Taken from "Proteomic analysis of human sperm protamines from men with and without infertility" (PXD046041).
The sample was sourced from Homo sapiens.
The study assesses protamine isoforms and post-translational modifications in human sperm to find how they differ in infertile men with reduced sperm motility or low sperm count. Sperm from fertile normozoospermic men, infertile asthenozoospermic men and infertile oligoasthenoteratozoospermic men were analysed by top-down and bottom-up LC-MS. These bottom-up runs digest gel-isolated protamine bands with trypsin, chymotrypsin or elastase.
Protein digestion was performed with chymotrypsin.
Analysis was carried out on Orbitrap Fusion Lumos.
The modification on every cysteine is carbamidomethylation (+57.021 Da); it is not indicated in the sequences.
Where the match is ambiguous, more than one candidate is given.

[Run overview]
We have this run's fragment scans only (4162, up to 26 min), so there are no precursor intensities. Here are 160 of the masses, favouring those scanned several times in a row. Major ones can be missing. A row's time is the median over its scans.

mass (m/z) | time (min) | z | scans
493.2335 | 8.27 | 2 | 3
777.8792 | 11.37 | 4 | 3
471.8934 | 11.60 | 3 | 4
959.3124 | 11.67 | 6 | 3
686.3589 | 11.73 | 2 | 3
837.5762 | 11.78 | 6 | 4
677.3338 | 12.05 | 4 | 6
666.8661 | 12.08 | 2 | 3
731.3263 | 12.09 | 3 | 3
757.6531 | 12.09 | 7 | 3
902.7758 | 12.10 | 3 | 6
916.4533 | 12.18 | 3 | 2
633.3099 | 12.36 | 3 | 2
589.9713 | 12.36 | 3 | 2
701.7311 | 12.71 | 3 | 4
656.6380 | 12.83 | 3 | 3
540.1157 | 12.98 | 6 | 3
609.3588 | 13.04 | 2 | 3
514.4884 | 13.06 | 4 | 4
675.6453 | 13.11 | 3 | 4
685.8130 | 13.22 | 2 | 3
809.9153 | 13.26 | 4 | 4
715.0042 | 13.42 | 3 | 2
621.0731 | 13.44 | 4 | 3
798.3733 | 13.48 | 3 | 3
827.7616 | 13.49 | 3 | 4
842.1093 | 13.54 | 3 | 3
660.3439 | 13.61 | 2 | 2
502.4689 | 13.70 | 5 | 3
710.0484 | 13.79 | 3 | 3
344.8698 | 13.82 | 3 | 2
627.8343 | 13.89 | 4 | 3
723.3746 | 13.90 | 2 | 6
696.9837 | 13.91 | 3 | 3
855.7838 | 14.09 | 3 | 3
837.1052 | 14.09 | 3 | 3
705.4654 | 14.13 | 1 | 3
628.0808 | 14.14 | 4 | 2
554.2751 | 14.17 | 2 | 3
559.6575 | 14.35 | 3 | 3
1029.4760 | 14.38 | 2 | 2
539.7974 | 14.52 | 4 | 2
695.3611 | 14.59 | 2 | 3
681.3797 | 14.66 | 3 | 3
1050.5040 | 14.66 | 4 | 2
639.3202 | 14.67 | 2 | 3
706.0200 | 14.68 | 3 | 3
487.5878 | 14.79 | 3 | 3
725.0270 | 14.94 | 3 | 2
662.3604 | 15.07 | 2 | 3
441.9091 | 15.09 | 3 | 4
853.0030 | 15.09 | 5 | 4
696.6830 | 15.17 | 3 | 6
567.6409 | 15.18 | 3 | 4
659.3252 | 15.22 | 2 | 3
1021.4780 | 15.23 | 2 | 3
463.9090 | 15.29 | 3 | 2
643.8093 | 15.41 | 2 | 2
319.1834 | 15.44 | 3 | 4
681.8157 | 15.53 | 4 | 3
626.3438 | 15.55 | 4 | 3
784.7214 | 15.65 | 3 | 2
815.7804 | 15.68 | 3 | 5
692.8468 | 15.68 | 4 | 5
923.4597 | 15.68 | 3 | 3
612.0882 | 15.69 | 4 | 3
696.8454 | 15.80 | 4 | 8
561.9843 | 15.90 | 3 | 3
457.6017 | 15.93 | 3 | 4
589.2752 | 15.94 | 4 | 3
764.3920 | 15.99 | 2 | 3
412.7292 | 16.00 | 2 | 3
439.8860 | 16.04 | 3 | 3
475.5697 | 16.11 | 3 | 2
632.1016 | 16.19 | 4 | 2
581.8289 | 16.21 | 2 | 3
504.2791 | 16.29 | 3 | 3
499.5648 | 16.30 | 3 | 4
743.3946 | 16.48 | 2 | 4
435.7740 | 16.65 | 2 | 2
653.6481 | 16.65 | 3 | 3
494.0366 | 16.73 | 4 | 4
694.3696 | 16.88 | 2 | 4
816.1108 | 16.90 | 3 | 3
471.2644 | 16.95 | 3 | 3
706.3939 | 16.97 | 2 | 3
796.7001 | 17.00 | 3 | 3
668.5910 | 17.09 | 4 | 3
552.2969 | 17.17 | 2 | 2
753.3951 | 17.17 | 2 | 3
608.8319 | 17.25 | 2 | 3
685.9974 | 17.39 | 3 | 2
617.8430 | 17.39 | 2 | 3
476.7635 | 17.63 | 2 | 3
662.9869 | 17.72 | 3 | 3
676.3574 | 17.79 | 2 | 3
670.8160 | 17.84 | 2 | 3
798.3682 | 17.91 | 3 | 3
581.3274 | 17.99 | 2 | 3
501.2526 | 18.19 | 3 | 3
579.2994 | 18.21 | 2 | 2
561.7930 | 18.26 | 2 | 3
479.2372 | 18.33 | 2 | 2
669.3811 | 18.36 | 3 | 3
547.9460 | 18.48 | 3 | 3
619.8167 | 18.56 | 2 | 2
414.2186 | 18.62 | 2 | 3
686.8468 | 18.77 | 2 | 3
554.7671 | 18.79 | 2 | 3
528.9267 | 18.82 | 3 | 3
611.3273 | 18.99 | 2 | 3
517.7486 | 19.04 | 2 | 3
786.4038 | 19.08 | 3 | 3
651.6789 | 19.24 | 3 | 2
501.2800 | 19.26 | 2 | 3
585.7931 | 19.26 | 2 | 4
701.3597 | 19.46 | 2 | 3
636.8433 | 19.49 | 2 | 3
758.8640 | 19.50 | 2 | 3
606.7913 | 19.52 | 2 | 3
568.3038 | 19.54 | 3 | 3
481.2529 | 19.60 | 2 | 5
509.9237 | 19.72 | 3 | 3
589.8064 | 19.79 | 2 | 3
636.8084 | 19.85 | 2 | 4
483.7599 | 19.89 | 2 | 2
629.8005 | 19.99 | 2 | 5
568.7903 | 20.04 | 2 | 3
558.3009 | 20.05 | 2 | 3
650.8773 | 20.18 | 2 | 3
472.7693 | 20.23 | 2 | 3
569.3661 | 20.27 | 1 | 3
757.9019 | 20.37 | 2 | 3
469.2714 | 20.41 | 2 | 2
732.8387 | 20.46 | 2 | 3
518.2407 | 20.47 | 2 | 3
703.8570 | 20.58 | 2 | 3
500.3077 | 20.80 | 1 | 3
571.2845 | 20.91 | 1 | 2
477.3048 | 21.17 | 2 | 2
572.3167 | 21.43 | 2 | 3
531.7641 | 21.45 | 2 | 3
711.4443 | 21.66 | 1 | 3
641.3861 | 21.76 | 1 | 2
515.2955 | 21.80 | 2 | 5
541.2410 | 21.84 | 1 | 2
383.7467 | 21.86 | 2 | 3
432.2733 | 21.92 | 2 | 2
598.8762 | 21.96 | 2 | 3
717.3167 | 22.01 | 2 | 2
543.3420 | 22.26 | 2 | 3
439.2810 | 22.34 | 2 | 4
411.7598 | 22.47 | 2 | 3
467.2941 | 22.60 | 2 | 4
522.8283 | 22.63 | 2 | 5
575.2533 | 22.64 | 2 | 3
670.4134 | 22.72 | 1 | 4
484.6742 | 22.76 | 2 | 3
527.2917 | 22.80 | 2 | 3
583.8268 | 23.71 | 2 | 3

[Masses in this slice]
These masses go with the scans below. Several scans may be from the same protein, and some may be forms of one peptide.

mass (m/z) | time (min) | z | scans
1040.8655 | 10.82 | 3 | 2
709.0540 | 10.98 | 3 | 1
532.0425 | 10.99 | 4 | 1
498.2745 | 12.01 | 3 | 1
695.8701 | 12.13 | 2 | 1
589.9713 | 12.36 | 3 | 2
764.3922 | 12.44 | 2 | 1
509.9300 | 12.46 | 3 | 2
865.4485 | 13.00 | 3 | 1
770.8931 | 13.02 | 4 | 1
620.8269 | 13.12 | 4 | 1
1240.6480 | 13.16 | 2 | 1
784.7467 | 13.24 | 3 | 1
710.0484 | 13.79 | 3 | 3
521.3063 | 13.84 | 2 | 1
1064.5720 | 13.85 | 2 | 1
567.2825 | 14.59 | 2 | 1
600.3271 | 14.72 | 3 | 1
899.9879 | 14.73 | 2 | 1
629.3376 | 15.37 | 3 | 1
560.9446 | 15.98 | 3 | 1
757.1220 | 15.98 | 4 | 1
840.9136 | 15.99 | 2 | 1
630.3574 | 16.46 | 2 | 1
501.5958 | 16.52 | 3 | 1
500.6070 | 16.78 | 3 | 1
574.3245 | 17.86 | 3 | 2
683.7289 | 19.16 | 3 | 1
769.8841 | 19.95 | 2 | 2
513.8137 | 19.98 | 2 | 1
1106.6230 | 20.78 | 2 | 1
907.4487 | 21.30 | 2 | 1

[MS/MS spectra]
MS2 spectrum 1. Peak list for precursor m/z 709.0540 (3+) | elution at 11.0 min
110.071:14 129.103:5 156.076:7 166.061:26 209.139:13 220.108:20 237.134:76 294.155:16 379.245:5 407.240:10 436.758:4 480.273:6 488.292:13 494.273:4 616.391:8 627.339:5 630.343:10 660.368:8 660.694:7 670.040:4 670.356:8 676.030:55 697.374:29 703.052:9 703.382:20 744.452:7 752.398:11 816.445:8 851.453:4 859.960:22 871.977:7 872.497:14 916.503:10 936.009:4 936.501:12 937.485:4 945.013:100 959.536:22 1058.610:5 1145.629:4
Peak annotations: y4 at 488.292, y5 +K at 616.391, y6 +Q at 744.452, y8 +GA at 872.497, y8++ at 436.758, y9 +S at 959.536, y9++ at 480.273, y10 +V at 1058.610, y11 +S at 1145.629, y14++ +EQT at 752.398, y15++ +K at 816.445, y16++ +S at 859.960, y17++ +L at 916.503, y18++ +G at 945.013, y18+++ at 630.343, y19+++ +H at 676.030, b2 +VH at 237.134, b3 +G at 294.155, b4 +L at 407.240, b5 +S at 494.273, y16-NH3++ at 851.453, y18-H2O++ at 936.009, y18-NH3++ at 936.501, a2 at 209.139, a4 at 379.245, p-H2O+++ at 703.052, p-NH3+++ at 703.382, imm H at 110.071
Ranking:
1. VHGLSKEQTSVSGAQKGRKQ: secure, 99%
From: Semenogelin-1 (SEMG1, P04279)

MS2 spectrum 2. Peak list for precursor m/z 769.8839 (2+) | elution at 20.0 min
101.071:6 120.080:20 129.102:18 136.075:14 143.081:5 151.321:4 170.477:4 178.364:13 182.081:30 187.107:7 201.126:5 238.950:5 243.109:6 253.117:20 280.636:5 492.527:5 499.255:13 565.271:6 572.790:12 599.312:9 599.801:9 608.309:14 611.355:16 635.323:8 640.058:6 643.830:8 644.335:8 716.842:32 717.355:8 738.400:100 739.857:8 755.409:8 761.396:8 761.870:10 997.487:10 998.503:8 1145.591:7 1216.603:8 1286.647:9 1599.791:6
Peak annotations: y1 +Y at 182.081, y2 +A at 253.117, b7 at 755.409, b9++ +NQ at 499.255, b10++ +F at 572.790, b11++ +A at 608.309, b12 +A at 1286.647, b12++ at 643.830, b11-NH3++ at 599.801, imm Q at 101.071, imm F at 120.080, imm Y at 136.075, b12++ isotope at 644.335
Ranking:
1. KTNPSNINQFAAAY: probable, 90%
From: Isoform 3 of Calcium-binding tyrosine phosphorylation-regulated protein (CABYR, O75952-3) (or a close relative)

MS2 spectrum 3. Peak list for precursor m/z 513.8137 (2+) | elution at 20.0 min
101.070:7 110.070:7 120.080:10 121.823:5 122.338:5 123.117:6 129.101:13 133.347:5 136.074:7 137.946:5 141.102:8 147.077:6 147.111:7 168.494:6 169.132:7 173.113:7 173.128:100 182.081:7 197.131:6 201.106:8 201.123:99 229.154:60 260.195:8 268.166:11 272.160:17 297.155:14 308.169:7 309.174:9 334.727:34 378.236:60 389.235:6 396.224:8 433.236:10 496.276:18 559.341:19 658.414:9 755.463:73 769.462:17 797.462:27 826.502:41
Peak annotations: y1 +K at 147.111, y2 +L at 260.195, y3 +E at 389.235, y5 +AV at 559.341, y6 +V at 658.414, y7 +P at 755.463, y7++ at 378.236, y8 +A at 826.502, b2 +SL at 201.123, b3 +A at 272.160, y1-H2O at 129.101, a2 at 173.128, int. APV at 268.166, int. PVAVE at 496.276
Ranking:
1. SLAPVAVELK: secure, 99%
From: Phosphoglycerate kinase 2 (PGK2, P07205)

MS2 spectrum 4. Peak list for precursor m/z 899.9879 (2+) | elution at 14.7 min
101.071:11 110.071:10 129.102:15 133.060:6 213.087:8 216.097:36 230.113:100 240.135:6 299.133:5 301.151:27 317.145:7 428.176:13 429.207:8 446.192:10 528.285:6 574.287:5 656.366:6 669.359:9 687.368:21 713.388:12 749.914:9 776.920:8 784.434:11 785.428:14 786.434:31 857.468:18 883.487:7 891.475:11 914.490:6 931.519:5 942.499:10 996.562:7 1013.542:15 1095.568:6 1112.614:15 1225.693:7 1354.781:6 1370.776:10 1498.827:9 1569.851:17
Peak annotations: y1 +N at 133.060, y2 +P at 230.113, y3 +A at 301.151, y4 +Q at 429.207, y9 at 942.499, y10 +A at 1013.542, y11 +V at 1112.614, y12 +L at 1225.693, b2 +SQ at 216.097, b3 +T at 317.145, b4 +E at 446.192, b5 +K at 574.287, b6 +L at 687.368, b7 +V at 786.434, b8 +A at 857.468, b9 +G at 914.490, b13 at 1370.776, b14 +Q at 1498.827, b14++ at 749.914, b15 +A at 1569.851, b15++ at 785.428, y2-NH3 at 213.087, y11-NH3 at 1095.568, b3-H2O at 299.133, b4-H2O at 428.176, b6-H2O at 669.359, b15-NH3++ at 776.920, p-NH3++ at 891.475, imm Q at 101.071
Ranking:
1. SQTEKLVAGKSQIQAPN: secure, 99%
From: Semenogelin-1 (SEMG1, P04279)

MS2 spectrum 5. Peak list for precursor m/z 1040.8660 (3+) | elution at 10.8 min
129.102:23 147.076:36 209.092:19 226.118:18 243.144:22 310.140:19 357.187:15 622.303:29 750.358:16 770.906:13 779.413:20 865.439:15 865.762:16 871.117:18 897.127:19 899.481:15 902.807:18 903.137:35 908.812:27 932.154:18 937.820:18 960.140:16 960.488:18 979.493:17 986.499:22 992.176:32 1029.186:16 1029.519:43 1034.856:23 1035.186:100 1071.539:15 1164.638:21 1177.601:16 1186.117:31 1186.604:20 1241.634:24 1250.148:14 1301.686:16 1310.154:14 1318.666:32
Peak annotations: y1 +Q at 147.076, y2 +Y at 310.140, y10 at 1164.638, y11 +H at 1301.686, y13++ +QQ at 779.413, y18++ at 1071.539, y20++ +TK at 1186.117, y21++ +Q at 1250.148, y22++ +H at 1318.666, b2 +NK at 243.144, b3 +N at 357.187, b5 +QH at 622.303, b6 +Q at 750.358, b8 +TK at 979.493, y13-NH3++ at 770.906, y20-NH3++ at 1177.601, y21-NH3++ at 1241.634, y22-NH3++ at 1310.154, b2-NH3 at 226.118, p-H2O+++ at 1034.856, p-NH3+++ at 1035.186
Ranking:
1. NKNQHQTKNLNQDQQHGRKANKISYQ: probable, 90%
From: Semenogelin-1 (SEMG1, P04279)

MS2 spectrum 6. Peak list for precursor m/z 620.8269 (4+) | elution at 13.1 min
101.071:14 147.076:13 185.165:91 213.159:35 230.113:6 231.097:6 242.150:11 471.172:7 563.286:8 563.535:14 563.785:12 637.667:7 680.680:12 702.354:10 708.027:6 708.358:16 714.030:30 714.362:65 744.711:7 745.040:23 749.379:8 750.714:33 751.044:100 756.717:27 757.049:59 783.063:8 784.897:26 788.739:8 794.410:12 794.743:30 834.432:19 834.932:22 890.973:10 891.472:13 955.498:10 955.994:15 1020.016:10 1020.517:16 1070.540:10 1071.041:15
Peak annotations: y1 +Q at 147.076, y12++ at 749.379, y13++ +A at 784.897, y14++ +V at 834.432, y15++ +L at 890.973, y16++ +E at 955.498, y17++ +E at 1020.016, y18++ +T at 1070.540, y18+++ at 714.030, y19+++ +Q at 756.717, y20+++ +L at 794.410, b2 +VL at 213.159, a2 at 185.165, int. QT at 230.113, int. TE at 231.097, int. LQ at 242.150, imm Q at 101.071, y18+++ isotope at 714.362, y19+++ isotope at 757.049, y20+++ isotope at 794.743, y14++ isotope at 834.932, y15++ isotope at 891.472, y16++ isotope at 955.994, y17++ isotope at 1020.517, y18++ isotope at 1071.041
Ranking:
1. VLQTEELVANKQQRETKNSHQ: secure, 99%
From: Semenogelin-1 (SEMG1, P04279)

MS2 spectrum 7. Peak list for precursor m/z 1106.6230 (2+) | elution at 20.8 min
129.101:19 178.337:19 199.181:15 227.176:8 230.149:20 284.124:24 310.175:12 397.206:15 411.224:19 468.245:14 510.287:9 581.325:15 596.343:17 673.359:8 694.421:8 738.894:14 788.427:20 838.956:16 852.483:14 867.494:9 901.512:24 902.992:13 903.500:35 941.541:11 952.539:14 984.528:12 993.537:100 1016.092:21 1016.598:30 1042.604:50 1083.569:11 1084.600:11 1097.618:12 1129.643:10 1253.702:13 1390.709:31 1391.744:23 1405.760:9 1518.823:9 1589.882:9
Peak annotations: y2 +KY at 310.175, y3 +T at 411.224, y5 +AV at 581.325, y8 +GTK at 867.494, y10 +SE at 1083.569, y13 +HAV at 1390.709, y14 +K at 1518.823, y15 +A at 1589.882, y19++ at 993.537, b2 +LL at 227.176, b5 +PGE at 510.287, b7 +LA at 694.421, b18++ at 901.512, b20++ +TK at 1016.092, y19-H2O++ at 984.528, b9-H2O at 941.541, a2 at 199.181, p-H2O++ at 1097.618, int. TK at 230.149, int. PGE at 284.124, int. LPGE at 397.206, int. PGELA at 468.245, int. PGELAK at 596.343, b20++ isotope at 1016.598
Ranking:
1. LLPGELAKHAVSEGTKAVTKY: secure, 99%
From: Histone H2B type 1-A (H2BC1, Q96A08) (or a close relative)

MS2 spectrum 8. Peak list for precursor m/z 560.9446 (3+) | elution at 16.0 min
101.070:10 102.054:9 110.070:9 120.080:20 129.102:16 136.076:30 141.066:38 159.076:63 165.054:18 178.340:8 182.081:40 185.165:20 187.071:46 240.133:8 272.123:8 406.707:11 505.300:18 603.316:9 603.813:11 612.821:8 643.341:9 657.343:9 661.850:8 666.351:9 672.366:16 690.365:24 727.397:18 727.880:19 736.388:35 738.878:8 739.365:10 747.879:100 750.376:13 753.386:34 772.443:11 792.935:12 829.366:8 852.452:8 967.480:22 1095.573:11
Peak annotations: y1 +Y at 182.081, y5 at 666.351, y6 +S at 753.386, y7 +V at 852.452, y8 +D at 967.480, y9 +K at 1095.573, y11++ +VQ at 661.850, y12++ +G at 690.365, y13++ +N(+0.98) at 747.879, b2 +GE at 187.071, b8 at 829.366, b14++ at 750.376, y10-H2O++ at 603.316, y10-NH3++ at 603.813, y13-H2O++ at 738.878, y13-NH3++ at 739.365, a2 at 159.076, int. N(+0.98)GV at 272.123, imm Q at 101.070, imm E at 102.054, imm Y at 136.076
Ranking:
1. GEN(+0.98)GVQKDVSQRSIY: secure, 99%
From: Semenogelin-1 (SEMG1, P04279)

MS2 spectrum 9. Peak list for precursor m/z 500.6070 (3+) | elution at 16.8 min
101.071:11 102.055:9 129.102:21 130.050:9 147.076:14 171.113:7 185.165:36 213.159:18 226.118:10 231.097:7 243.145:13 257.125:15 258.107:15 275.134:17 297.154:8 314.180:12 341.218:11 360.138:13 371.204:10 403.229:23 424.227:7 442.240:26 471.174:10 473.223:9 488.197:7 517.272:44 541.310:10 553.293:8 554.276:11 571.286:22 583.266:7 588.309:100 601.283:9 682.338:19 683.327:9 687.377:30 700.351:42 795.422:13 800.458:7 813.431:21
Peak annotations: y1 +Q at 147.076, y2 +Q at 275.134, y3 +K at 403.229, y4 +N at 517.272, y5 +A at 588.309, y6 +V at 687.377, y7 +L at 800.458, b2 +VL at 213.159, b3 +Q at 341.218, b6 +TEE at 700.351, b7 +L at 813.431, y1-NH3 at 130.050, y2-H2O at 257.125, y2-NH3 at 258.107, y5-NH3 at 571.286, b5-H2O at 553.293, b5-NH3 at 554.276, b6-H2O at 682.338, b6-NH3 at 683.327, b7-H2O at 795.422, a2 at 185.165, int. VA at 171.113, int. TE at 231.097, int. NK at 243.145, int. ANK at 314.180, int. TEE at 360.138, int. NKQ at 371.204, int. ANKQ at 442.240, int. TEEL at 473.223, int. QTEE at 488.197, imm Q at 101.071, imm E at 102.055
Ranking:
1. VLQTEELVANKQQ: secure, 99%
From: Semenogelin-1 (SEMG1, P04279)

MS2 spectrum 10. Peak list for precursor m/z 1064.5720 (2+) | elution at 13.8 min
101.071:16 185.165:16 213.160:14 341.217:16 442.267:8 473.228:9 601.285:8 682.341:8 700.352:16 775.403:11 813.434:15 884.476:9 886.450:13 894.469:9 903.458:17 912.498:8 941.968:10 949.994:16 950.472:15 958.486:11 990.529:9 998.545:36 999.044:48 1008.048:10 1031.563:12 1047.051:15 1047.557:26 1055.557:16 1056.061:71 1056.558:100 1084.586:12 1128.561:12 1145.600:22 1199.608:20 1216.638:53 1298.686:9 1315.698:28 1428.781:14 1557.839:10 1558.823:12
Against scan 9, the neutral mass is about 628.33 Da heavier. Shared peaks include that scan's b2, b3, b6 and b7. Moved by the same mass: scan 9's y1 to 775.403 (y6 here), y2 to 903.458 (y7 here), y3 to 1031.563 (y8 here), y4 to 1145.600 (y9 here), y5 to 1216.638 (y10 here).
Peak annotations: y6 at 775.403, y7 +Q at 903.458, y8 +K at 1031.563, y9 +N at 1145.600, y10 +A at 1216.638, y11 +V at 1315.698, y12 +L at 1428.781, y13 +E at 1557.839, y15++ +TE at 894.469, y16++ +Q at 958.486, b2 +VL at 213.160, b3 +Q at 341.217, b4 +T at 442.267, b6 +EE at 700.352, b7 +L at 813.434, b8 +V at 912.498, b17++ at 998.545, y4-H2O at 473.228, y7-NH3 at 886.450, y9-NH3 at 1128.561, y10-NH3 at 1199.608, y11-NH3 at 1298.686, y16-NH3++ at 949.994, b6-H2O at 682.341, a2 at 185.165, p-H2O++ at 1055.557, p-NH3++ at 1056.061, imm Q at 101.071, b17++ isotope at 999.044, p-NH3++ isotope at 1056.558
Ranking:
1. VLQTEELVANKQQRETKN: secure, 99%
From: Semenogelin-1 (SEMG1, P04279)

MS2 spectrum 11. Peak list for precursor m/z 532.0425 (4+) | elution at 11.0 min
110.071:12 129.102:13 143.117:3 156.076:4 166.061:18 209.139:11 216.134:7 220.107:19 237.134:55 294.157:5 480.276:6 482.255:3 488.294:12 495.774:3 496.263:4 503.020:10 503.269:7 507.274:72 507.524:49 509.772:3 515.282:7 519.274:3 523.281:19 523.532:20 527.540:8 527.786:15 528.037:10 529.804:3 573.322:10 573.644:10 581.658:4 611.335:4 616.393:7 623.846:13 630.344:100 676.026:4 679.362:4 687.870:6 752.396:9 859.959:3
The same neutral mass as scan 1, at another charge and at about the same time. The peaks in common include scan 1's b3, y4, y5, y9++, y14++, y16++, y18+++ and y19+++.
Peak annotations: y4 at 488.294, y5 +K at 616.393, y9++ at 480.276, y10++ +V at 529.804, y11++ +S at 573.322, y12++ +T at 623.846, y13++ +Q at 687.870, y14++ +E at 752.396, y16++ +SK at 859.959, y16+++ at 573.644, y17+++ +L at 611.335, y18+++ +G at 630.344, y19+++ +H at 676.026, y19++++ at 507.274, b2 +VH at 237.134, b3 +G at 294.157, y13-NH3++ at 679.362, b9-NH3++ at 482.255, a2 at 209.139, p-H2O++++ at 527.540, p-NH3++++ at 527.786, int. SK at 216.134, imm H at 110.071, y19++++ isotope at 507.524, p-NH3++++ isotope at 528.037
Ranking:
1. VHGLSKEQTSVSGAQKGRKQ: secure, 99%
From: Semenogelin-1 (SEMG1, P04279)

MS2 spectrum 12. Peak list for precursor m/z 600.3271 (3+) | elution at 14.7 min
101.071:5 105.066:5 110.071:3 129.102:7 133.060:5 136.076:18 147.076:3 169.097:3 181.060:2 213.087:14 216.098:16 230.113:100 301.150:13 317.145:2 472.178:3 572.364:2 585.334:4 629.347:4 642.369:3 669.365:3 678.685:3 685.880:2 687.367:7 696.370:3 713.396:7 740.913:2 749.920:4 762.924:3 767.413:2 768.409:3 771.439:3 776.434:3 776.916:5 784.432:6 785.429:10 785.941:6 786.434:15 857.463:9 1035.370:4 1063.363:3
Same neutral mass as scan 4, in a different charge state and at about the same time. Shared peaks include scan 4's b6, b7, b8, b14++, b15++, y1, y2 and y3.
Peak annotations: y1 +N at 133.060, y2 +P at 230.113, y3 +A at 301.150, b2 +SQ at 216.098, b3 +T at 317.145, b6 +EKL at 687.367, b7 +V at 786.434, b8 +A at 857.463, b12++ at 629.347, b13++ +I at 685.880, b14++ +Q at 749.920, b15++ +A at 785.429, y2-NH3 at 213.087, b14-H2O++ at 740.913, b15-H2O++ at 776.434, b15-NH3++ at 776.916, int. AP at 169.097, imm Q at 101.071
Ranking:
1. SQTEKLVAGKSQIQAPN: secure, 99%
From: Semenogelin-1 (SEMG1, P04279)

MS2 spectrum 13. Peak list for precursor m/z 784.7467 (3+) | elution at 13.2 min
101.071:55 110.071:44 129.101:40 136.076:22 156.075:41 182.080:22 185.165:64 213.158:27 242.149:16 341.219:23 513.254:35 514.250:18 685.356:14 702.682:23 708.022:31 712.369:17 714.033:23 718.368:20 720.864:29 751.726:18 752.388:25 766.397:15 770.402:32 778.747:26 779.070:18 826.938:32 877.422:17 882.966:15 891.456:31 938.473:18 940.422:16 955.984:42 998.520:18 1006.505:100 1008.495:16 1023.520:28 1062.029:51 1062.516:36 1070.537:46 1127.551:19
Relative to scan 6, the neutral mass is about 128.06 Da lighter. The peaks in common include that scan's b2. Shifted by that mass, divided by the ion's charge: that scan's y12++ to 685.356 (y11++ here), y13++ to 720.864 (y12++ here), y14++ to 770.402 (y13++ here), y15++ to 826.938 (y14++ here), y16++ to 891.456 (y15++ here).
Peak annotations: y1 +H at 156.075, y9 at 1127.551, y11++ +NK at 685.356, y12++ +A at 720.864, y13++ +V at 770.402, y14++ +L at 826.938, y15++ +E at 891.456, y16++ +E at 955.984, y17++ +T at 1006.505, y18++ +Q at 1070.537, y19+++ +L at 751.726, b2 +VL at 213.158, b3 +Q at 341.219, y18-NH3++ at 1062.029, a2 at 185.165, p-H2O+++ at 778.747, p-NH3+++ at 779.070, int. LQ at 242.149, imm Q at 101.071, imm H at 110.071
Ranking:
1. VLQTEELVANKQQRETKNSH: secure, 99%
From: Semenogelin-1 (SEMG1, P04279)

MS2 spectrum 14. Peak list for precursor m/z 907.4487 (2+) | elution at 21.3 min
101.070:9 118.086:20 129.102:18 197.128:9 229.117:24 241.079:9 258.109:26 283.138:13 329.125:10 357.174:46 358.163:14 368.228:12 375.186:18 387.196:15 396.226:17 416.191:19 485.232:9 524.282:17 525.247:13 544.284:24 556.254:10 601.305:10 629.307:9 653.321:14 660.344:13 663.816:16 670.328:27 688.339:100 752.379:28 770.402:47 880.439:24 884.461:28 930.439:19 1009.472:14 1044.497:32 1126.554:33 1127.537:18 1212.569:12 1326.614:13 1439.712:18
Peak annotations: y1 +V at 118.086, y3 +QE at 375.186, y8 at 770.402, y9 +C at 930.439, y11 +PV at 1126.554, b5 at 387.196, b8 +PGF at 688.339, b10 +PV at 884.461, b11 +C at 1044.497, b13 +PA at 1212.569, b15 +GG at 1326.614, b15++ at 663.816, b16 +I at 1439.712, y2-H2O at 229.117, y3-H2O at 357.174, y3-NH3 at 358.163, b8-H2O at 670.328, a8 at 660.344, int. PV at 197.128, int. QE at 258.109, int. PAGG at 283.138, int. CPA at 329.125, int. PAGGI at 396.226, int. PAGGIQ at 524.282, int. PVCPA at 525.247, imm Q at 101.070
Ranking:
1. SGKGGPGFPVCPAGGIQEV: probable, 90%
From: Keratin, type II cytoskeletal 4 (KRT4, P19013) (or a close relative), a common contaminant

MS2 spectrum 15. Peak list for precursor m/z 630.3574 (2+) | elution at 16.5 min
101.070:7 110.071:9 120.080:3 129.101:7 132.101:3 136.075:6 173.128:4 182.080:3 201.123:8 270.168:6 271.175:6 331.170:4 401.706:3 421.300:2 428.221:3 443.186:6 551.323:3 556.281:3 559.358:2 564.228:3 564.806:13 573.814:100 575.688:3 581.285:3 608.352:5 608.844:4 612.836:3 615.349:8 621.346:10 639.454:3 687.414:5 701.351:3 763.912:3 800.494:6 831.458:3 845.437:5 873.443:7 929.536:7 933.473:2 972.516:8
Peak annotations: y1 +L at 132.101, y5 at 559.358, y6 +Q at 687.414, y7 +I at 800.494, y8 +E at 929.536, b3 +SSR at 331.170, b6 +EIQ at 701.351, b7++ +T at 401.706, b8 +A at 873.443, b9 +V at 972.516, b10++ +R at 564.806, y2-NH3 at 271.175, b4-NH3 at 443.186, b5-NH3 at 556.281, b8-H2O++ at 428.221, a8 at 845.437, p-H2O++ at 621.346, imm Q at 101.070
Ranking:
1. SSREIQTAVRL: secure, 99%
From: Histone H2B type 1-A (H2BC1, Q96A08)

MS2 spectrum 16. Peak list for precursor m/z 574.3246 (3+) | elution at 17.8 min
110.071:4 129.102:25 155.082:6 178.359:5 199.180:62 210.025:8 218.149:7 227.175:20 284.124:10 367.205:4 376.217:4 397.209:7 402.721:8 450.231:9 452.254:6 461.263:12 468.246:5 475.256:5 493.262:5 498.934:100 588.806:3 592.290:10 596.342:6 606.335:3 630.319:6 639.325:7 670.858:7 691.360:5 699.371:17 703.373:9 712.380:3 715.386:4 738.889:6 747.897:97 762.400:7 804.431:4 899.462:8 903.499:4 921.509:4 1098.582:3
Against scan 7, this peptide measures about 491.28 Da lighter. The peaks in common include that scan's b2. Shifted by that mass, divided by the ion's charge: scan 7's y8 to 376.217 (y4 here), y10 to 592.290 (y6 here), y15 to 1098.582 (y11 here), y19++ to 747.897 (y15++ here).
Peak annotations: y2 +KA at 218.149, y4 +GT at 376.217, y6 +SE at 592.290, y7 +V at 691.360, y8 +A at 762.400, y9 +H at 899.462, y9++ at 450.231, y11 +AK at 1098.582, y12++ +L at 606.335, y13++ +E at 670.858, y14++ +G at 699.371, y15++ +P at 747.897, y15+++ at 498.934, y16++ +L at 804.431, b2 +LL at 227.175, y15-H2O++ at 738.889, a2 at 199.180, int. PG at 155.082, int. PGE at 284.124, int. LPGE at 397.209, int. PGELA at 468.246, int. PGELAK at 596.342, imm H at 110.071
Ranking:
1. LLPGELAKHAVSEGTKA: secure, 99%
From: Histone H2B type 1-A (H2BC1, Q96A08) (or a close relative)

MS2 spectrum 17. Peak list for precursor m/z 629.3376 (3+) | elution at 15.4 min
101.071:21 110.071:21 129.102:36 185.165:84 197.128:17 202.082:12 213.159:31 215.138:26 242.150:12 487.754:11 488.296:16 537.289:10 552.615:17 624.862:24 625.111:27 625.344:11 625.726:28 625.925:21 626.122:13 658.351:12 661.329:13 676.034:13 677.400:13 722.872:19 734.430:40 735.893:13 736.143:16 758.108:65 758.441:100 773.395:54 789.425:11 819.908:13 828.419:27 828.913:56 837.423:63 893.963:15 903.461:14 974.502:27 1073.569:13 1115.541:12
Against scan 10, the neutral mass is about 242.14 Da lighter. Shared peaks include scan 10's b2. Moved by the same mass: that scan's y7 to 661.329 (y5 here), y8 to 789.425 (y6 here), y9 to 903.461 (y7 here), y10 to 974.502 (y8 here), y11 to 1073.569 (y9 here).
Peak annotations: y5 at 661.329, y6 +K at 789.425, y7 +N at 903.461, y8 +A at 974.502, y8++ at 487.754, y9 +V at 1073.569, y9++ at 537.289, y11++ +EL at 658.351, y12++ +E at 722.872, y13++ +T at 773.395, y14++ +Q at 837.423, y15++ +L at 893.963, b2 +VL at 213.159, y14-H2O++ at 828.419, y14-NH3++ at 828.913, a2 at 185.165, int. LQ at 242.150, imm Q at 101.071
Ranking:
1. VLQTEELVANKQQRET: secure, 99%
From: Semenogelin-1 (SEMG1, P04279)

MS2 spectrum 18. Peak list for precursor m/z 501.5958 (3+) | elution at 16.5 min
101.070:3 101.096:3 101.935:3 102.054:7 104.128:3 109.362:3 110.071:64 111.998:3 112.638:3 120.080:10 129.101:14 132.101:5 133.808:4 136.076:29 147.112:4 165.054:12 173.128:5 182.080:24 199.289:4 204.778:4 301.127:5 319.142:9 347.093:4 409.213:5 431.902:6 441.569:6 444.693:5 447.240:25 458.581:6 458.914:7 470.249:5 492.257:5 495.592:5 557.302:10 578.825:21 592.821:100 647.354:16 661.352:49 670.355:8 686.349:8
Peak annotations: y1 +Y at 182.080, y2 +H at 319.142, y7++ at 409.213, y12+++ at 458.581, b5 at 557.302, b6 +E at 686.349, b11++ at 592.821, b12++ +H at 661.352, y2-H2O at 301.127, a1 at 102.054, p-H2O+++ at 495.592, imm H at 110.071, imm Y at 136.076, y12+++ isotope at 458.914
Ranking:
1. ERIASEASRLAHY: probable, 90%
From: Histone H2B type 1-A (H2BC1, Q96A08) (or a close relative)

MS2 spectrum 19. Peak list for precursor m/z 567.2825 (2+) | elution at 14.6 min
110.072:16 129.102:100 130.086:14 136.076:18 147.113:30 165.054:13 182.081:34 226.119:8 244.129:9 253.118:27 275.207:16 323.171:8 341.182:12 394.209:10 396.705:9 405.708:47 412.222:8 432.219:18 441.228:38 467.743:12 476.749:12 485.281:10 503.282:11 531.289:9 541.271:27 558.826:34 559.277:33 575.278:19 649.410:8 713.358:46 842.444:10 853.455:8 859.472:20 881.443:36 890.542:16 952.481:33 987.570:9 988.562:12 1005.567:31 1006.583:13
Peak annotations: y1 +Y at 182.081, y2 +A at 253.118, y6 at 575.278, b5 at 559.277, b7 +PG at 713.358, b8++ +P at 405.708, b9 +A at 881.443, b9++ at 441.228, b10 +A at 952.481, b10++ at 476.749, b5-H2O at 541.271, b8-H2O++ at 396.705, b9-H2O++ at 432.219, b10-H2O++ at 467.743, a5 at 531.289, a9 at 853.455, int. GPA at 226.119, int. PGPA at 323.171, int. PGPAA at 394.209, imm Y at 136.076
Ranking:
1. RVDSTPGPAAY: secure, 99%
From: Ciliary microtubule associated protein 1A (CIMAP1A, Q96PU9)

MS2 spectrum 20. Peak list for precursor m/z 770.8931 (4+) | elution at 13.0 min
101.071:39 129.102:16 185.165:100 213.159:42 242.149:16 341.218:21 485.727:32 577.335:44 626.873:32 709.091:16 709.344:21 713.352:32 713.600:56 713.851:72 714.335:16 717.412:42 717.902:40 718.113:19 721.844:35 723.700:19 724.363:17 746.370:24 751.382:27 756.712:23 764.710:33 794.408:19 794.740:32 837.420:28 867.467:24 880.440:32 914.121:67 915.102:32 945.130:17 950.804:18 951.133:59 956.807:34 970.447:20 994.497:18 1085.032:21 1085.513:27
Peak annotations: y8 at 970.447, y8++ at 485.727, y18++ at 1085.032, y19+++ +V at 756.712, y20+++ +L at 794.408, y21+++ +E at 837.420, y22+++ +E at 880.440, y23+++ +T at 914.121, y24+++ +Q at 956.807, y25+++ +L at 994.497, b2 +VL at 213.159, b3 +Q at 341.218, a2 at 185.165, imm Q at 101.071, y20+++ isotope at 794.740
Ranking:
1. VLQTEELVANKQQRETKN(+0.98)SHQNKGHY: uncertain, 40%
2. VLQTEELVAN(+0.98)KQQRETKNSHQNKGHY: outside chance, 25%
3. VLQTEELVANKQQ(+0.98)RETKNSHQNKGHY: outside chance, 10%
4. VLQTEELVANKQ(+0.98)QRETKNSHQNKGHY: outside chance, 10%
Too few site-determining ions to place the modification firmly.
From: Semenogelin-1 (SEMG1, P04279)

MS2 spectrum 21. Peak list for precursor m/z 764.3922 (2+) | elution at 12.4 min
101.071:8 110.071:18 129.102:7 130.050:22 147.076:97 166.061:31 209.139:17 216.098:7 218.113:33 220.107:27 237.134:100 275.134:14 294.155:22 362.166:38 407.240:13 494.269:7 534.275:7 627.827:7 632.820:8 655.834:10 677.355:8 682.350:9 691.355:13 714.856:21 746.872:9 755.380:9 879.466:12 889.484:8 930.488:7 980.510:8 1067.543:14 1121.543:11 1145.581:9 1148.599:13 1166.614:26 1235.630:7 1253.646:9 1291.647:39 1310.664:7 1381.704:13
Against scan 1, the neutral mass is about 597.37 Da lighter. Recurring here: scan 1's b2, b3, b4 and b5. Moved by the same mass: scan 1's y6 to 147.076 (y1 here), y8 to 275.134 (y3 here), y9 to 362.166 (y4 here).
Peak annotations: y1 +Q at 147.076, y2 +A at 218.113, y3 +G at 275.134, y4 +S at 362.166, y11 at 1121.543, y13 +GL at 1291.647, y14++ +H at 714.856, b2 +VH at 237.134, b3 +G at 294.155, b4 +L at 407.240, b5 +S at 494.269, b8 +KEQ at 879.466, b9 +T at 980.510, b10 +S at 1067.543, b10++ at 534.275, b11 +V at 1166.614, b12 +S at 1253.646, b13 +G at 1310.664, b13++ at 655.834, b14 +A at 1381.704, b14++ at 691.355, y1-NH3 at 130.050, b11-H2O at 1148.599, b12-H2O at 1235.630, b14-H2O++ at 682.350, a2 at 209.139, p-H2O++ at 755.380, int. SGA at 216.098, imm Q at 101.071, imm H at 110.071
Ranking:
1. VHGLSKEQTSVSGAQ: secure, 99%
From: Semenogelin-1 (SEMG1, P04279)

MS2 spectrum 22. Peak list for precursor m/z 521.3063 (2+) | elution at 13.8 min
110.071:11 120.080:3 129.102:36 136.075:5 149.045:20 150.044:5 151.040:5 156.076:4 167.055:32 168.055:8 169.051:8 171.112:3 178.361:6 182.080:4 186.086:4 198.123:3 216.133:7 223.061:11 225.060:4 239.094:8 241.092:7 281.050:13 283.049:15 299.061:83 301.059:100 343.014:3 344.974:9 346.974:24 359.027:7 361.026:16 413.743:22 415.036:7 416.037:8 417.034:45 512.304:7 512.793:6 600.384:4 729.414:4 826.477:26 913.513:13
Peak annotations: y5 at 600.384, y6 +E at 729.414, y7 +P at 826.477, y7++ at 413.743, y8 +S at 913.513, b2 +KS at 216.133, b2-H2O at 198.123, p-H2O++ at 512.304, p-NH3++ at 512.793
Ranking:
1. KSPEIQRAL: secure, 98%
From: Large ribosomal subunit protein uL4 (RPL4, P36578)

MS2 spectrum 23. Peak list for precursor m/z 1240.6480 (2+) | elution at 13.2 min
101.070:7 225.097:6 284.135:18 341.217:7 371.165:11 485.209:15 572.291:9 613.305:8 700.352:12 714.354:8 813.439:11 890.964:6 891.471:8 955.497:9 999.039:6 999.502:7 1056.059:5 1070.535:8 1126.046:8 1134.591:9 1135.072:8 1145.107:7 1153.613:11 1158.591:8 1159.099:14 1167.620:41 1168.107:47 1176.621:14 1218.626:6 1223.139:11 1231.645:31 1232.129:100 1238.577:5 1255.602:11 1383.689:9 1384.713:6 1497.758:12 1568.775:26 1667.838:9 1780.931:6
Same neutral mass as scan 6, at another charge and at about the same time. Recurring here: that scan's y15++, y16++ and y18++.
Peak annotations: y2 +HQ at 284.135, y3 +S at 371.165, y4 +N at 485.209, y5 +K at 613.305, y6 +T at 714.354, y8 +RE at 999.502, y10 +QQ at 1255.602, y11 +K at 1383.689, y12 +N at 1497.758, y13 +A at 1568.775, y14 +V at 1667.838, y15 +L at 1780.931, y15++ at 890.964, y16++ +E at 955.497, y18++ +TE at 1070.535, y19++ +Q at 1134.591, b3 +VLQ at 341.217, b6 +TEE at 700.352, b7 +L at 813.439, b20++ at 1167.620, y10-NH3 at 1238.577, y19-NH3++ at 1126.046, b20-H2O++ at 1158.591, b20-NH3++ at 1159.099, p-H2O++ at 1231.645, p-NH3++ at 1232.129, int. SH at 225.097, imm Q at 101.070, y15++ isotope at 891.471
Ranking:
1. VLQTEELVANKQQRETKNSHQ: secure, 99%
From: Semenogelin-1 (SEMG1, P04279)

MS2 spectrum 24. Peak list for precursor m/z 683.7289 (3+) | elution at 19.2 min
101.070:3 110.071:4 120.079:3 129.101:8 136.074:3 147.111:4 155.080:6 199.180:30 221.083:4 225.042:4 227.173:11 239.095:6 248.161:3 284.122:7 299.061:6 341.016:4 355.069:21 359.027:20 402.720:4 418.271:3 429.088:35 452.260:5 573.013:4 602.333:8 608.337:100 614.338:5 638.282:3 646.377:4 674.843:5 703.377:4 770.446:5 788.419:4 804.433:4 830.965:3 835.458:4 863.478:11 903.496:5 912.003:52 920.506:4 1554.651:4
Relative to scan 7, this peptide measures about 163.07 Da lighter. Shared peaks include that scan's b2. Shifted by that mass, divided by the ion's charge: scan 7's y2 to 147.111 (y1 here), y3 to 248.161 (y2 here), y10 to 920.506 (y9 here), y19++ to 912.003 (y18++ here).
Peak annotations: y1 +K at 147.111, y2 +T at 248.161, y4 +AV at 418.271, y9 at 920.506, y12++ +HAV at 614.338, y15++ +LAK at 770.446, y17++ +GE at 863.478, y18++ +P at 912.003, y18+++ at 608.337, b2 +LL at 227.173, y1-H2O at 129.101, a2 at 199.180, int. PGE at 284.122, imm H at 110.071
Ranking:
1. LLPGELAKHAVSEGTKAVTK: probable, 90%
From: Histone H2B type 1-A (H2BC1, Q96A08) (or a close relative)

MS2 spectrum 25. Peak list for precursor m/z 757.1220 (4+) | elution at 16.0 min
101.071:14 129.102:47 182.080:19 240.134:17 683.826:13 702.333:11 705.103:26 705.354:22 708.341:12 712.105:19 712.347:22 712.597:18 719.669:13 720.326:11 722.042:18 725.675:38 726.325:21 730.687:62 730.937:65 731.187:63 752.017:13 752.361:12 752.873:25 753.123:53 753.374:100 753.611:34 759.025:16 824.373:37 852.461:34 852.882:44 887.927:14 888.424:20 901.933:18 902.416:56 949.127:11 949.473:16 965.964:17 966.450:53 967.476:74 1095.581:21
Compared with scan 8, this peptide measures about 1344.65 Da heavier. The peaks in common include scan 8's y1, y6, y7, y8 and y9.
Peak annotations: y1 +Y at 182.080, y6 at 753.374, y7 +V at 852.461, y8 +D at 967.476, y9 +K at 1095.581, b12++ at 702.333, b16++ at 901.933, b17++ +Q at 965.964, y8-H2O at 949.473, p-NH3++++ at 752.873, imm Q at 101.071, p-NH3++++ isotope at 753.123
Ranking:
1. SSSTEERRLHYGENGVQKDVSQRSIY: probable, 90%
From: Semenogelin-1 (SEMG1, P04279)

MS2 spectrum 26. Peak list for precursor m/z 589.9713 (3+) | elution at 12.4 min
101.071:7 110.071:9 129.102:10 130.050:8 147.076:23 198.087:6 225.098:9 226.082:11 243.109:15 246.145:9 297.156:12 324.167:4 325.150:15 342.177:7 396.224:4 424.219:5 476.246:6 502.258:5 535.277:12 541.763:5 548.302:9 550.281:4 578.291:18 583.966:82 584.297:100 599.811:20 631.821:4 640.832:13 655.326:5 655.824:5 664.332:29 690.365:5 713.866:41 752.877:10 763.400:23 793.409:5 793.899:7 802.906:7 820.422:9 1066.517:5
Peak annotations: y1 +Q at 147.076, y2 +V at 246.145, y5 +SSK at 548.302, y9++ at 550.281, y10++ +V at 599.811, y11++ +E at 664.332, y12++ +V at 713.866, y12+++ at 476.246, y13++ +V at 763.400, y14++ +N at 820.422, b2 +QN at 243.109, b3 +V at 342.177, y1-NH3 at 130.050, y9-NH3++ at 541.763, y11-H2O++ at 655.326, y11-NH3++ at 655.824, b2-H2O at 225.098, b2-NH3 at 226.082, b3-H2O at 324.167, b3-NH3 at 325.150, b4-NH3 at 424.219, b9-NH3 at 1066.517, b13-H2O++ at 752.877, b14-NH3++ at 802.906, a1 at 101.071, p-H2O+++ at 583.966, p-NH3+++ at 584.297, imm H at 110.071
Ranking:
1. QNVVEVREEHSSKVQ: secure, 99%
From: Semenogelin-1 (SEMG1, P04279)

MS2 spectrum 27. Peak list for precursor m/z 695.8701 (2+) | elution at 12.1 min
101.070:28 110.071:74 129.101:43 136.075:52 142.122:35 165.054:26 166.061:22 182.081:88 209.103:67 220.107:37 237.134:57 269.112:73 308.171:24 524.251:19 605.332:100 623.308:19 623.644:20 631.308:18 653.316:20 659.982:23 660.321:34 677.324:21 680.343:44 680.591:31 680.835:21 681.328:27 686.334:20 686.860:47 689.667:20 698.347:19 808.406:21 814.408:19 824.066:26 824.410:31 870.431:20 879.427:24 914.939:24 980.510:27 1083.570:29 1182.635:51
Peak annotations: y1 +Y at 182.081, y10 at 1083.570, y11 +V at 1182.635, b2 +HA at 209.103, b3 +V at 308.171, b5 +SE at 524.251, b10 at 980.510, b12++ +TK at 605.332, p-H2O++ at 686.860, imm H at 110.071, imm Y at 136.075
Ranking:
1. HAVSEGTKAVTKY: probable, 90%
From: Histone H2B type 1-A (H2BC1, Q96A08) (or a close relative)

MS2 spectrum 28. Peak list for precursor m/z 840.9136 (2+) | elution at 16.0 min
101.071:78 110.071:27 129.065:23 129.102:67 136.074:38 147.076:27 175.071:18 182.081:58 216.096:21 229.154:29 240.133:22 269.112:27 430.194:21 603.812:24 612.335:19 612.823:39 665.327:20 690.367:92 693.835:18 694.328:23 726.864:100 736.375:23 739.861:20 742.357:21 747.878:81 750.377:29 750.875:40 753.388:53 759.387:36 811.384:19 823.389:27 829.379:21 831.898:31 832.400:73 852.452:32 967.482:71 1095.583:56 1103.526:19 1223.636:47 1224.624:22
Same neutral mass as scan 8, in a different charge state and at about the same time. Shared peaks include that scan's b14++, y1, y6, y7, y8, y9, y12++ and y13++.
Peak annotations: y1 +Y at 182.081, y6 at 753.388, y7 +V at 852.452, y8 +D at 967.482, y9 +K at 1095.583, y10 +Q at 1223.636, y12++ +GV at 690.367, y13++ +N(+0.98) at 747.878, b8 at 829.379, b13++ at 693.835, b14++ +I at 750.377, y10-NH3++ at 603.812, p-H2O++ at 831.898, p-NH3++ at 832.400, int. SQ at 216.096, int. DVSQ at 430.194, imm Q at 101.071, imm Y at 136.074, b14++ isotope at 750.875
Ranking:
1. GEN(+0.98)GVQKDVSQRSIY: secure, 98%
From: Semenogelin-1 (SEMG1, P04279)

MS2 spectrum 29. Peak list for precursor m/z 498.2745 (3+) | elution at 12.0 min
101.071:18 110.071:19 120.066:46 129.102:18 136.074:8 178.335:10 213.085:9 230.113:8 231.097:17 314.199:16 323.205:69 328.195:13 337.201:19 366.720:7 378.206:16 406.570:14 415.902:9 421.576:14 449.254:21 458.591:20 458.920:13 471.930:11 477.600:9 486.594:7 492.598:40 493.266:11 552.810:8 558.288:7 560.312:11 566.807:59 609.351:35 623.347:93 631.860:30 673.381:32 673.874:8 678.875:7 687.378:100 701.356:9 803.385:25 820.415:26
Peak annotations: y1 +T at 120.066, y7 at 820.415, b5 at 560.312, b6++ +I at 337.201, b10++ at 566.807, b11++ +I at 623.347, b12++ +Q at 687.378, y2-H2O at 230.113, y2-NH3 at 231.097, y7-NH3 at 803.385, b6-H2O++ at 328.195, b10-NH3++ at 558.288, p-NH3+++ at 492.598, imm Q at 101.071
Ranking:
1. SKRSTISSREIQT: probable, 90%
From: Histone H2B type 1-A (H2BC1, Q96A08)

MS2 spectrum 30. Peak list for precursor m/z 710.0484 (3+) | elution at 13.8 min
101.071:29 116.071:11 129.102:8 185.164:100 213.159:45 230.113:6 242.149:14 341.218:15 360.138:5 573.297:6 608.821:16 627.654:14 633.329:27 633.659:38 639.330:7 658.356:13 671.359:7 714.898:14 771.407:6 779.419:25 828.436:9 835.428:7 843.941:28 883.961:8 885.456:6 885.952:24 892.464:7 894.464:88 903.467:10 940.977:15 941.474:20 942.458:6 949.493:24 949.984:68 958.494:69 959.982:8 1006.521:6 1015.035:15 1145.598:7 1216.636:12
Same neutral mass as scan 10, at another charge and at about the same time. Shared peaks include that scan's b2, b3, y7, y9, y10, y15++ and y16++.
Peak annotations: y7 at 903.467, y9 +NK at 1145.598, y9++ at 573.297, y10 +A at 1216.636, y10++ at 608.821, y11++ +V at 658.356, y12++ +L at 714.898, y13++ +E at 779.419, y14++ +E at 843.941, y15++ +T at 894.464, y16++ +Q at 958.494, y16+++ at 639.330, y17++ +L at 1015.035, b2 +VL at 213.159, b3 +Q at 341.218, y7-H2O at 885.456, y14-NH3++ at 835.428, y15-NH3++ at 885.952, y16-H2O++ at 949.493, y16-NH3++ at 949.984, y17-NH3++ at 1006.521, a2 at 185.164, int. QT at 230.113, int. LQ at 242.149, int. TEE at 360.138, imm Q at 101.071
Ranking:
1. VLQTEELVANKQQRETKN: secure, 99%
From: Semenogelin-1 (SEMG1, P04279)

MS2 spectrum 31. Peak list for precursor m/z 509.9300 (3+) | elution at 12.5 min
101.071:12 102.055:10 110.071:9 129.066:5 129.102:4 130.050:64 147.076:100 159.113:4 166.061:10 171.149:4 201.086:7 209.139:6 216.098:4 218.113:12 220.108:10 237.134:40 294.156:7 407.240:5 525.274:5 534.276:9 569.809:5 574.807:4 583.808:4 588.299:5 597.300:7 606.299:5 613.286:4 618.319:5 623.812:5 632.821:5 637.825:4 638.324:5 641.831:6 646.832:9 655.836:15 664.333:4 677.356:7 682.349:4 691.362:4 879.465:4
The same neutral mass as scan 21, in a different charge state and at about the same time. Recurring here: scan 21's b3, b4, b8, b10++, b13++, b14++, y1 and y2.
Peak annotations: y1 +Q at 147.076, y2 +A at 218.113, b2 +VH at 237.134, b3 +G at 294.156, b4 +L at 407.240, b8 at 879.465, b10++ +TS at 534.276, b11++ +V at 583.808, b13++ +SG at 655.836, b14++ +A at 691.362, y1-H2O at 129.066, y1-NH3 at 130.050, y2-NH3 at 201.086, b10-H2O++ at 525.274, b11-H2O++ at 574.807, b12-H2O++ at 618.319, b13-H2O++ at 646.832, b14-H2O++ at 682.349, a2 at 209.139, int. SGA at 216.098, imm Q at 101.071, imm E at 102.055, imm H at 110.071
Ranking:
1. VHGLSKEQTSVSGAQ: secure, 99%
From: Semenogelin-1 (SEMG1, P04279)

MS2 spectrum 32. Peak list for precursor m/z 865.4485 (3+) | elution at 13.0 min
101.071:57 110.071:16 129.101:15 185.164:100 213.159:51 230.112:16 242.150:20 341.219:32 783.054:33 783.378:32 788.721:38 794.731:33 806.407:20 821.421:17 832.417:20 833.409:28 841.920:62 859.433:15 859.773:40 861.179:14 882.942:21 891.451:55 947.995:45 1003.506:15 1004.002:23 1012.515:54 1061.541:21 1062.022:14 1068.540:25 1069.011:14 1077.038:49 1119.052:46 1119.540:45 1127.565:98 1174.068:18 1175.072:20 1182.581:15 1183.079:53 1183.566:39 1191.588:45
Against scan 23, the neutral mass is about 114.04 Da heavier. Shared peaks include that scan's b3. Moved by the same mass, divided by the ion's charge: that scan's y15++ to 947.995 (y16++ here), y16++ to 1012.515 (y17++ here), y18++ to 1127.565 (y19++ here), y19++ to 1191.588 (y20++ here).
Peak annotations: y13++ at 806.407, y14++ +A at 841.920, y15++ +V at 891.451, y16++ +L at 947.995, y17++ +E at 1012.515, y18++ +E at 1077.038, y19++ +T at 1127.565, y20++ +Q at 1191.588, y20+++ at 794.731, b2 +VL at 213.159, b3 +Q at 341.219, y14-NH3++ at 833.409, y15-NH3++ at 882.942, y17-H2O++ at 1003.506, y17-NH3++ at 1004.002, y19-NH3++ at 1119.052, y20-H2O++ at 1182.581, y20-NH3++ at 1183.079, a2 at 185.164, p-H2O+++ at 859.433, p-NH3+++ at 859.773, int. QT at 230.112, int. LQ at 242.150, imm Q at 101.071, imm H at 110.071
Ranking:
1. VLQTEELVANKQQRETKNSHQN: probable, 90%
From: Semenogelin-1 (SEMG1, P04279)

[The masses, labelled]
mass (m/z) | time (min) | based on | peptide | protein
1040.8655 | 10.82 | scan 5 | NKNQHQTKNLNQDQQHGRKANKISYQ | SEMG1
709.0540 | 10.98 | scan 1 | VHGLSKEQTSVSGAQKGRKQ | SEMG1
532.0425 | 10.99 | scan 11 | VHGLSKEQTSVSGAQKGRKQ | SEMG1
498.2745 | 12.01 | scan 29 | SKRSTISSREIQT | H2BC1
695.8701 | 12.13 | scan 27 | HAVSEGTKAVTKY | H2BC1 (or a close relative)
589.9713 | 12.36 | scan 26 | QNVVEVREEHSSKVQ | SEMG1
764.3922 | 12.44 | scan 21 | VHGLSKEQTSVSGAQ | SEMG1
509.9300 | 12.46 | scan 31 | VHGLSKEQTSVSGAQ | SEMG1
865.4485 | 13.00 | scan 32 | VLQTEELVANKQQRETKNSHQN | SEMG1
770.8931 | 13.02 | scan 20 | VLQTEELVANKQQRETKN(+0.98)SHQNKGHY (site uncertain) | SEMG1
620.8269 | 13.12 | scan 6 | VLQTEELVANKQQRETKNSHQ | SEMG1
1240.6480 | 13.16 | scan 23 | VLQTEELVANKQQRETKNSHQ | SEMG1
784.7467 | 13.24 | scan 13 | VLQTEELVANKQQRETKNSH | SEMG1
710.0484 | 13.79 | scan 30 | VLQTEELVANKQQRETKN | SEMG1
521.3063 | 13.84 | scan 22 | KSPEIQRAL | RPL4
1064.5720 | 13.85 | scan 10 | VLQTEELVANKQQRETKN | SEMG1
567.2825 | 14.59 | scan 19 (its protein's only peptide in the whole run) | RVDSTPGPAAY | CIMAP1A (rests on one peptide)
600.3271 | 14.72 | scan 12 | SQTEKLVAGKSQIQAPN | SEMG1
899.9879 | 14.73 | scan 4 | SQTEKLVAGKSQIQAPN | SEMG1
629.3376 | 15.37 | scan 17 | VLQTEELVANKQQRET | SEMG1
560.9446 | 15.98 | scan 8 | GEN(+0.98)GVQKDVSQRSIY | SEMG1
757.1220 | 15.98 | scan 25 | SSSTEERRLHYGENGVQKDVSQRSIY | SEMG1
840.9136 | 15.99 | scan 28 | GEN(+0.98)GVQKDVSQRSIY | SEMG1
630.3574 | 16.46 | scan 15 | SSREIQTAVRL | H2BC1
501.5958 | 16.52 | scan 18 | ERIASEASRLAHY | H2BC1 (or a close relative)
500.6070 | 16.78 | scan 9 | VLQTEELVANKQQ | SEMG1
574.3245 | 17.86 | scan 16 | LLPGELAKHAVSEGTKA | H2BC1 (or a close relative)
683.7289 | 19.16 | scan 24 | LLPGELAKHAVSEGTKAVTK | H2BC1 (or a close relative)
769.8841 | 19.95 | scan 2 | KTNPSNINQFAAAY | CABYR (or a close relative)
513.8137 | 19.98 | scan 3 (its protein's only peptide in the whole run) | SLAPVAVELK | PGK2 (rests on one peptide)
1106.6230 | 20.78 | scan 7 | LLPGELAKHAVSEGTKAVTKY | H2BC1 (or a close relative)
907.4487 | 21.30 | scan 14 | SGKGGPGFPVCPAGGIQEV | KRT4 (or a close relative), a contaminant

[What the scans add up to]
- Scans 1, 4, 5, 6, 8, 9, 10, 11, 12, 13, 17, 20, 21, 23, 25, 26, 28, 30, 31 and 32: 14 peptides of Semenogelin-1 (SEMG1, P04279). These scans cover residues 168-187, 195-235, 264-289 and 350-392 of its 462 residues.
- Scans 7, 15, 16, 18, 24, 27 and 29: 7 peptides of Histone H2B type 1-A (H2BC1, Q96A08). These scans cover residues 73-123 of its 127 residues. 5 of the peptides could also come from a close relative.